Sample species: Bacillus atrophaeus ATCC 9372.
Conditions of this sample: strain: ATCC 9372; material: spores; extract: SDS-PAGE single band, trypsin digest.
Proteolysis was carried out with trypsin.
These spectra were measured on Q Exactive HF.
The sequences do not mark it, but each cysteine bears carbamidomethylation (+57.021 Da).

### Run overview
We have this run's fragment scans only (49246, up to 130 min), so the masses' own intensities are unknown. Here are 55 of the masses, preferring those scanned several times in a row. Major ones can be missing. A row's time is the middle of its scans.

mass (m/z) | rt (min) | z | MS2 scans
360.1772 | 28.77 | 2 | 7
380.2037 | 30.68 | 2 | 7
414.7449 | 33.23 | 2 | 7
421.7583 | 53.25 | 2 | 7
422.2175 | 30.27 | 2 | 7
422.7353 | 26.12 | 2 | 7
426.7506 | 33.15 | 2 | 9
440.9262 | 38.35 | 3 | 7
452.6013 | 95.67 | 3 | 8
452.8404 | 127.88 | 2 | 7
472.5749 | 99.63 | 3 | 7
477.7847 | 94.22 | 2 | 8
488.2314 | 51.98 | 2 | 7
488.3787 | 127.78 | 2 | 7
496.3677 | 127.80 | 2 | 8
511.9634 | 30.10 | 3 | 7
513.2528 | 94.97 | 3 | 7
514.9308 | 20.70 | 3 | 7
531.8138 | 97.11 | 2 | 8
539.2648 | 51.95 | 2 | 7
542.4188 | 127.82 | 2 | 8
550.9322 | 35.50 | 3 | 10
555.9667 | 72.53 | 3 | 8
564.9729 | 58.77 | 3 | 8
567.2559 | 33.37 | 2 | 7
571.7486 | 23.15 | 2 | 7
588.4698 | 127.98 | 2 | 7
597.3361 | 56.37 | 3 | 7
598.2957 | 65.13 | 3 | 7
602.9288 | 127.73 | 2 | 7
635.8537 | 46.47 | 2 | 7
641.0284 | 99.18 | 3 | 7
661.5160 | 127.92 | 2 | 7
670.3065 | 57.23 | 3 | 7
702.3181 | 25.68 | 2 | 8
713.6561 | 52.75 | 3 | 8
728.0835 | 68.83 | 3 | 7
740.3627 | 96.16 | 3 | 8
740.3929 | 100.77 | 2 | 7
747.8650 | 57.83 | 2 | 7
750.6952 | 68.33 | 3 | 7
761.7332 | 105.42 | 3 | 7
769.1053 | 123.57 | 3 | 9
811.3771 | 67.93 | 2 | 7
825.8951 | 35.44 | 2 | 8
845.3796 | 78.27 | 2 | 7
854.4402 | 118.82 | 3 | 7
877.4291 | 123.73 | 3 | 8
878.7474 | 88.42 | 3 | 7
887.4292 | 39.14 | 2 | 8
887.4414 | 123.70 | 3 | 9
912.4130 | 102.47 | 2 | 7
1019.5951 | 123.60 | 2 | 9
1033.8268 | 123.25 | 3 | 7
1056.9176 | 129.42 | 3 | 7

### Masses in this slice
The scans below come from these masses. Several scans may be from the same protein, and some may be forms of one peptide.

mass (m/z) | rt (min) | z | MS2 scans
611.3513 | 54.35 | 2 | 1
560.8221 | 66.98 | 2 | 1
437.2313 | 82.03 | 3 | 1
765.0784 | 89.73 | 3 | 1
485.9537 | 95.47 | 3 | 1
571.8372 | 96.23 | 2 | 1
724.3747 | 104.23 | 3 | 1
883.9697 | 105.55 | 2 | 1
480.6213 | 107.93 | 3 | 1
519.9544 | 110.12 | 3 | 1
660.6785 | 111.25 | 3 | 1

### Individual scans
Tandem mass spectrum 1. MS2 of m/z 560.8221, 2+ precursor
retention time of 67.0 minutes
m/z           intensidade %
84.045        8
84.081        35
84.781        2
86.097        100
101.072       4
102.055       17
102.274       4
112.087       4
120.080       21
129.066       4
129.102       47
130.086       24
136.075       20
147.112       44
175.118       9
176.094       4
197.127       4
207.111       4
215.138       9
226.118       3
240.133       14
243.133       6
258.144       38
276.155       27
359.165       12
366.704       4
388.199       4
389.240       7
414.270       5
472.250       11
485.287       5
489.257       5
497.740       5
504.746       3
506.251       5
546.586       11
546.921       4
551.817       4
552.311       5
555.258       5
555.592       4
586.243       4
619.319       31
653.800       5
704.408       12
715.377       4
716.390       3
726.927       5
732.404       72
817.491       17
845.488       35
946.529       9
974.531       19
Candidate peptides: {"RSDIFLIEK": "near certain, 99%"}
Source protein: Ribonuclease J (rnj, A0ABN3ZBL5)
Ion assignments: imm(E-H2O) (84.045), imm(K-NH3) (84.081), imm(L/I) (86.097), imm(E) (102.055), imm(R-NH3) (112.087), imm(F) (120.080), y1-H2O (129.102), y1-NH3 (130.086), y1 (147.112), internal-IE-CO (215.138), internal-IE (243.133), y2-H2O (258.144), y2 (276.155), b3 (359.165), b6^2 (366.704), y3 (389.240), b4 (472.250), parent-H2O^2 (551.817), parent-NH3^2 (552.311), b5 (619.319), a6 (704.408), b6-NH3 (715.377), b6 (732.404), a7 (817.491), b7 (845.488), y8-H2O (946.529), b8 (974.531)

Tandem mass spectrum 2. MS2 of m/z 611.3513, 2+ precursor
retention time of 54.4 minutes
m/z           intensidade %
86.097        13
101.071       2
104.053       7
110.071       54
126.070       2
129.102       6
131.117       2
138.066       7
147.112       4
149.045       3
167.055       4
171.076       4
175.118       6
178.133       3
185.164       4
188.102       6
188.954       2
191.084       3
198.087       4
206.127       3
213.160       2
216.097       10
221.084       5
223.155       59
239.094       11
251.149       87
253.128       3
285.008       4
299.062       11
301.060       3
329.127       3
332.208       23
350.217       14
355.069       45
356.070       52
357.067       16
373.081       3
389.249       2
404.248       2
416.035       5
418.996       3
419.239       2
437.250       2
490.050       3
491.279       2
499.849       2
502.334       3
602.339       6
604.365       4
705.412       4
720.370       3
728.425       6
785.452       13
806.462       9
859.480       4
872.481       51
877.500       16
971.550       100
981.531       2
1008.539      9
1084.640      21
Candidate peptides: {"HLVSGPEIITR": "near certain, 99%"}
Source protein: Ribonuclease J (rnj, A0ABN3ZBL5)
Ion assignments: imm(L/I) (86.097), imm(H) (110.071), y1 (175.118), internal-LV-CO (185.164), internal-LV (213.160), a2 (223.155), b2 (251.149), b3-H2O (332.208), b3 (350.217), y3 (389.249), b4-H2O (419.239), b4 (437.250), y4 (502.334), parent-H2O^2 (602.339), b7 (720.370), y6 (728.425), y7 (785.452), y8 (872.481), y9 (971.550), y10 (1084.640)
Probable second peptide in the scan: NTMATTLSGTVK (2+), giving y1 (147.112), b2 (216.097), y4 (404.248), y5 (491.279), y6 (604.365), y7 (705.412), y8 (806.462), y9 (877.500), y10 (1008.539)

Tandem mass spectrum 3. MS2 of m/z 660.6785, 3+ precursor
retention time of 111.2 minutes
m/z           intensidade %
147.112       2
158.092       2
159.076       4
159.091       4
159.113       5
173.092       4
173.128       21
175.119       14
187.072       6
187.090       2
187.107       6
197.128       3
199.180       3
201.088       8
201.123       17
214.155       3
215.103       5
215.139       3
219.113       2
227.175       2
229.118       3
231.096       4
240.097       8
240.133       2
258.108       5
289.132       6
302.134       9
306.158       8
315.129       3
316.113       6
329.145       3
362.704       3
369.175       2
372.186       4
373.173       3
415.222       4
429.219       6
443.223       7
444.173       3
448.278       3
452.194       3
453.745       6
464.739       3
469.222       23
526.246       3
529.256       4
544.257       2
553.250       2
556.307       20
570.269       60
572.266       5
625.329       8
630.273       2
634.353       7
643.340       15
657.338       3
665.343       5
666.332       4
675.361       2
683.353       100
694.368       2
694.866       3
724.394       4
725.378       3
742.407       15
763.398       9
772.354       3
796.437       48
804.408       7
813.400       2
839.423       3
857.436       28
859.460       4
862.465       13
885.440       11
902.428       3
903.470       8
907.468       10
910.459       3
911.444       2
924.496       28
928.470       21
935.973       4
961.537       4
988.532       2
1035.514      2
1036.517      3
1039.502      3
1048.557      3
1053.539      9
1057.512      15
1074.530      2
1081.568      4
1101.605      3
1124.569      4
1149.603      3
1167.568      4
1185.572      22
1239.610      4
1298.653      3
Candidate peptides: {"SIVTEATETSVVEWSTLK": "very likely, 90%"}
Source protein: Ribonuclease J (rnj, A0ABN3ZBL5)
Ion assignments: y1 (147.112), imm(W) (159.091), a2 (173.128), b2 (201.123), y4 (448.278), y5 (634.353), y6 (763.398), b8-H2O (813.400), y7 (862.465), y8 (961.537), y9 (1048.557), y10 (1149.603)
Probable second peptide in the scan: KQDALSVDAEQILTYMR (3+), giving y1 (175.119), y2 (306.158), b3 (372.186), b4 (443.223), y3 (469.222), b5 (556.307), y4 (570.269), b6 (643.340), y5 (683.353), b7 (742.407), y6 (796.437), b8 (857.436), y7 (924.496), b9 (928.470), y8 (1053.539), b10 (1057.512), y9 (1124.569), b11 (1185.572), b12 (1298.653)

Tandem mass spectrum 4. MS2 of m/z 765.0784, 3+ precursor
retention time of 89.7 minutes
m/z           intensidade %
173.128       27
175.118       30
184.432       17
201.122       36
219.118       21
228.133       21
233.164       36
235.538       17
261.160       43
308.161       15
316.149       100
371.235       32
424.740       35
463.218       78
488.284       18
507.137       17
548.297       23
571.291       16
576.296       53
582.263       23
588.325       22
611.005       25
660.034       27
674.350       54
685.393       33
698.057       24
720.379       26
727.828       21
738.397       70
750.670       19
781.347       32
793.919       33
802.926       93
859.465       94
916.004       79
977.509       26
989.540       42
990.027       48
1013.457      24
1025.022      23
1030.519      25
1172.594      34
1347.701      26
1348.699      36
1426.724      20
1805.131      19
Candidate peptides: {"SDIFLIEKGDVVEFRGQNVK": "near certain, 98%"}
Source protein: Ribonuclease J (rnj, A0ABN3ZBL5)
Ion assignments: internal-IF-CO (233.164), internal-IF (261.160), b3 (316.149), y7^2 (424.740), b4 (463.218), y4 (488.284), b5 (576.296), y10^2 (588.325), y12^2 (674.350), y13^2 (738.397), y14-H2O^2 (793.919), y14^2 (802.926), y15^2 (859.465), y16^2 (916.004), y8 (977.509), y17^2 (989.540), y12 (1347.701), y12 isotope (1348.699)

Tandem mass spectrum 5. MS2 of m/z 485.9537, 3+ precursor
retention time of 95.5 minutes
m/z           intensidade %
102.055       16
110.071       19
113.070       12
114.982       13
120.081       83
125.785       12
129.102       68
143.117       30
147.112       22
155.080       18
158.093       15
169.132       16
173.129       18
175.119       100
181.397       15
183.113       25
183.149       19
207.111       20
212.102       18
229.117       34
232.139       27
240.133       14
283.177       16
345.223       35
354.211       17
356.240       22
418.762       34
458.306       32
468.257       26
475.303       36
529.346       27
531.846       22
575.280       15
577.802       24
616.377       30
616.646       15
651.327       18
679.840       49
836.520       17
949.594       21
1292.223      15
Candidate peptides: {"RKPMIIPIIM(ox)EV": "likely, 80%"}
Source protein: Ribonuclease J (rnj, A0ABN3ZBL5), if the peptide is right
Ion assignments: imm(E) (102.055), y2-H2O (229.117), b7^2 (418.762), b8^2 (475.303), b9^2 (531.846), b7 (836.520), b8 (949.594)

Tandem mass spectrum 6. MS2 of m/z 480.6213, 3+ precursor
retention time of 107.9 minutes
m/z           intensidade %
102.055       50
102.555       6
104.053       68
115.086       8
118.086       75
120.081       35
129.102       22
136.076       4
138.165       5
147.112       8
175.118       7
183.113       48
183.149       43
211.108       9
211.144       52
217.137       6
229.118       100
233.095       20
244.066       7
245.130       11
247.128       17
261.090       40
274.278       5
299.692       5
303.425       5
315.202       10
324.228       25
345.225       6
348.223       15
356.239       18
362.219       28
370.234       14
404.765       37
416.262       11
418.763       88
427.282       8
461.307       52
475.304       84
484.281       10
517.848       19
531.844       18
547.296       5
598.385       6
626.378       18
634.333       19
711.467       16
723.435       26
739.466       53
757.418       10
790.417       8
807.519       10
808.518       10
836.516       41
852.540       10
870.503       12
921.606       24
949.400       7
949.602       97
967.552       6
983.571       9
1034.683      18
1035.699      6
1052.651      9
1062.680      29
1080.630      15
Candidate peptides: {"RKPMIIPIIMEV": "near certain, 99%"}
Source protein: Ribonuclease J (rnj, A0ABN3ZBL5)
Ion assignments: imm(E) (102.055), imm(M) (104.053), y1 (118.086), internal-IP-CO (183.149), internal-IP (211.144), internal-MI-CO (217.137), y2-H2O (229.118), internal-ME-CO (233.095), internal-MI (245.130), y2 (247.128), internal-ME (261.090), internal-IIP (324.228), b6^2 (370.234), b7^2 (418.763), b8^2 (475.304), b9^2 (531.844), a5 (598.385), b5 (626.378), a6 (711.467), b6 (739.466), a7 (808.518), b7 (836.516), a8 (921.606), b8 (949.602), a9 (1034.683), b9 (1062.680)
Probable second peptide in the scan: LGANAILGVSMAVAR (3+), giving y1 (175.118), y3 (345.225), y4 (416.262), y6 (634.333), y8 (790.417)

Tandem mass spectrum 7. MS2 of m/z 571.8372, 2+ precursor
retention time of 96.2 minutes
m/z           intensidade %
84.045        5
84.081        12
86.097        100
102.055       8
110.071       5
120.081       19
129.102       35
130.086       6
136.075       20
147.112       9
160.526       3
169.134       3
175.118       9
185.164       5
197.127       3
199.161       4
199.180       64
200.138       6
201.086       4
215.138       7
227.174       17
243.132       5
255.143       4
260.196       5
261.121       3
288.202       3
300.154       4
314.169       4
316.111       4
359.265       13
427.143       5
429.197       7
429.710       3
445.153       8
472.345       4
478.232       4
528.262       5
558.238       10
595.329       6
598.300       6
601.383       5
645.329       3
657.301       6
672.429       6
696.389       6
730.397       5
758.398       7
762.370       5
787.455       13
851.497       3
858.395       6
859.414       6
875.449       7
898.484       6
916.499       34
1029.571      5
Candidate peptides: {"LLEDAEIVLK": "near certain, 99%"}
Source protein: HTH cro/C1-type domain-containing protein (BATR1942_09640, A0ABM5LYC3)
Ion assignments: imm(E-H2O) (84.045), imm(K-NH3) (84.081), imm(L/I) (86.097), imm(E) (102.055), y1-H2O (129.102), y1-NH3 (130.086), y1 (147.112), a2 (199.180), internal-AE (201.086), internal-LE-CO (215.138), b2 (227.174), internal-LE (243.132), y2 (260.196), internal-AEI (314.169), internal-EDA (316.111), y3 (359.265), internal-LEDA (429.197), internal-EDAE (445.153), y4 (472.345), y5 (601.383), y6 (672.429), y7 (787.455), y8-H2O (898.484), y8 (916.499), y9 (1029.571)

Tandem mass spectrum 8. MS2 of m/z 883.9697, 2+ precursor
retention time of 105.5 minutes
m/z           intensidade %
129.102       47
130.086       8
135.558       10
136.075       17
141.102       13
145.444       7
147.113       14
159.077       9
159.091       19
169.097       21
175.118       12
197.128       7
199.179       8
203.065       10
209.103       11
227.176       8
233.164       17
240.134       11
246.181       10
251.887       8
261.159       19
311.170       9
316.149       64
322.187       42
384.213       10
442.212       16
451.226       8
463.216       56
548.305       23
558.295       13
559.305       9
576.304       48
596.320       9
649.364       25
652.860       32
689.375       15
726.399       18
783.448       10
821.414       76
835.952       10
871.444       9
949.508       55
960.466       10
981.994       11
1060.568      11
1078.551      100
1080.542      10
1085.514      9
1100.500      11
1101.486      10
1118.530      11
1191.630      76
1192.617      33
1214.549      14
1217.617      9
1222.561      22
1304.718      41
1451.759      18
Against scan 4, the neutral mass is about 526.29 Da lighter. Shared peaks include scan 4's b3, b4 and b5. Shifted by that mass, divided by the ion's charge: scan 4's y8 to 451.226 (y3 here), y12 to 821.414 (y7 here), y15^2 to 596.320 (y10^2 here), y16^2 to 652.860 (y11^2 here), y17^2 to 726.399 (y12^2 here).
Candidate peptides: {"SDIFLIEKGDVVEFR": "near certain, 99%"}
Source protein: Ribonuclease J (rnj, A0ABN3ZBL5)
Ion assignments: y1 (175.118), internal-LI-CO (199.179), b2 (203.065), internal-LI (227.176), internal-IF-CO (233.164), internal-IF (261.159), b3 (316.149), y2 (322.187), y3 (451.226), b4 (463.216), a5 (548.305), b5-H2O (558.295), b5 (576.304), y10^2 (596.320), y5 (649.364), y11^2 (652.860), y12^2 (726.399), y7 (821.414), y8 (949.508), y9 (1078.551), y10 (1191.630), y11 (1304.718)

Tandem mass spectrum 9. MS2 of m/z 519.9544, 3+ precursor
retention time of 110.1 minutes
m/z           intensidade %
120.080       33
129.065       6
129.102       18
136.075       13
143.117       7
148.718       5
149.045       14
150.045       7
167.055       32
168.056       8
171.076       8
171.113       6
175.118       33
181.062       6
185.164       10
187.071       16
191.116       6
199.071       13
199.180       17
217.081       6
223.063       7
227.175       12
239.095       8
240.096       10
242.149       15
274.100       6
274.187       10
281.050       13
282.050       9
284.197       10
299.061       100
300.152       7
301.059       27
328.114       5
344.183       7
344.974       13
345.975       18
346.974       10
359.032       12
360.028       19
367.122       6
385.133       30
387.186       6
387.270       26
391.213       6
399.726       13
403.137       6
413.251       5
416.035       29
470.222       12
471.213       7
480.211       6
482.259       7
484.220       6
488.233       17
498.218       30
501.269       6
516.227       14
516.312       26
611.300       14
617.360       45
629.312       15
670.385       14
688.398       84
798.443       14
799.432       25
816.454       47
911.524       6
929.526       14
Candidate peptides: {"ESEGLIIQATELVR": "near certain, 99%"}
Source protein: Ribonuclease J (rnj, A0ABN3ZBL5)
Ion assignments: internal-GL-CO (143.117), internal-GL (171.113), y1 (175.118), internal-EG (187.071), b2-H2O (199.071), internal-LI-CO (199.180), b2 (217.081), internal-LI (227.175), internal-IQ (242.149), internal-SEG (274.100), y2 (274.187), internal-GLI (284.197), internal-EGL (300.152), b3-H2O (328.114), internal-TEL (344.183), b4-H2O (385.133), internal-SEGL (387.186), y3 (387.270), y7-H2O^2 (399.726), a5 (488.233), b5-H2O (498.218), b5 (516.227), y4 (516.312), b6-H2O (611.300), y5 (617.360), b6 (629.312), y6-H2O (670.385), y6 (688.398), y7-H2O (798.443), y7-NH3 (799.432), y7 (816.454), y8-H2O (911.524)

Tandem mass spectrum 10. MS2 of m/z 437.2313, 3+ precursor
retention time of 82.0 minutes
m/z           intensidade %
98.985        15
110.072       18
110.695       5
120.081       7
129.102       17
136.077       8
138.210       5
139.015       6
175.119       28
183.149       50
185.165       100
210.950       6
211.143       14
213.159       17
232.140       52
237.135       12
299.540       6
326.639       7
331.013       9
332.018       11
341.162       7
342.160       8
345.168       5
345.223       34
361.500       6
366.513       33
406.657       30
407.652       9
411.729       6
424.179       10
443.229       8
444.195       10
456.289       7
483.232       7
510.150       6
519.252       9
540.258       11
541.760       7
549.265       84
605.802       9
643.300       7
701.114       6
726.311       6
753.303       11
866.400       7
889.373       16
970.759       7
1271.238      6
Candidate peptides: unknown

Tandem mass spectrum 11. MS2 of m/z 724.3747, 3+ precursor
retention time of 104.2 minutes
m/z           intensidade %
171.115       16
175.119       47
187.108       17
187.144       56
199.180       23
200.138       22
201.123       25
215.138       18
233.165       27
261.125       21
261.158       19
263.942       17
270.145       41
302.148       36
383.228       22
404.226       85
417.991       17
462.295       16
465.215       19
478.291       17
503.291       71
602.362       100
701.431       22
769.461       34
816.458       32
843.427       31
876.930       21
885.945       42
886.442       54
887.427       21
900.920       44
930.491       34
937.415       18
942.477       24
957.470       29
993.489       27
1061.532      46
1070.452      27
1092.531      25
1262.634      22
Candidate peptides: {"VSTILDGSHSLMNDVVVGTAR": "near certain, 99%"}
Source protein: HTH cro/C1-type domain-containing protein (BATR1942_09640, A0ABM5LYC3)
Ion assignments: y1 (175.119), b2 (187.108), internal-TI-CO (187.144), internal-SL (201.123), internal-TI (215.138), b3-H2O (270.145), b4-H2O (383.228), y4 (404.226), y5 (503.291), y6 (602.362), y7 (701.431), y8 (816.458), y17-H2O^2 (876.930), y17^2 (885.945), y17^2 isotope (886.442), y9 (930.491), y18^2 (942.477), y10 (1061.532)

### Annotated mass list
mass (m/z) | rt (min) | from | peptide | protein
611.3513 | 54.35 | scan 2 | HLVSGPEIITR | rnj
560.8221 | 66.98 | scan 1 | RSDIFLIEK | rnj
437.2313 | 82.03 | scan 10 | not assigned | -
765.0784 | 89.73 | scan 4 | SDIFLIEKGDVVEFRGQNVK | rnj
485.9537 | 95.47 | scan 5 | RKPMIIPIIM(ox)EV (uncertain) | rnj, if the peptide is right
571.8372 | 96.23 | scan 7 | LLEDAEIVLK | HTH cro/C1-type domain-containing protein (A0ABM5LYC3)
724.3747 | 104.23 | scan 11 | VSTILDGSHSLMNDVVVGTAR | HTH cro/C1-type domain-containing protein (A0ABM5LYC3)
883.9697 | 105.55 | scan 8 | SDIFLIEKGDVVEFR | rnj
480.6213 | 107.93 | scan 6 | RKPMIIPIIMEV | rnj
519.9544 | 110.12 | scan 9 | ESEGLIIQATELVR | rnj
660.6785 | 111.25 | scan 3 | SIVTEATETSVVEWSTLK | rnj

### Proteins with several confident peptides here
- Scans 1, 2, 3, 4, 6, 8 and 9: 7 peptides of Ribonuclease J (rnj, A0ABN3ZBL5). These scans cover residues 410-430, 479-489, 496-527 and 544-555 of its 555 residues. Scan 5 may belong here too.
- Scans 7 and 11: 2 peptides of HTH cro/C1-type domain-containing protein (BATR1942_09640, A0ABM5LYC3). These scans cover residues 6-36 of its 140 residues.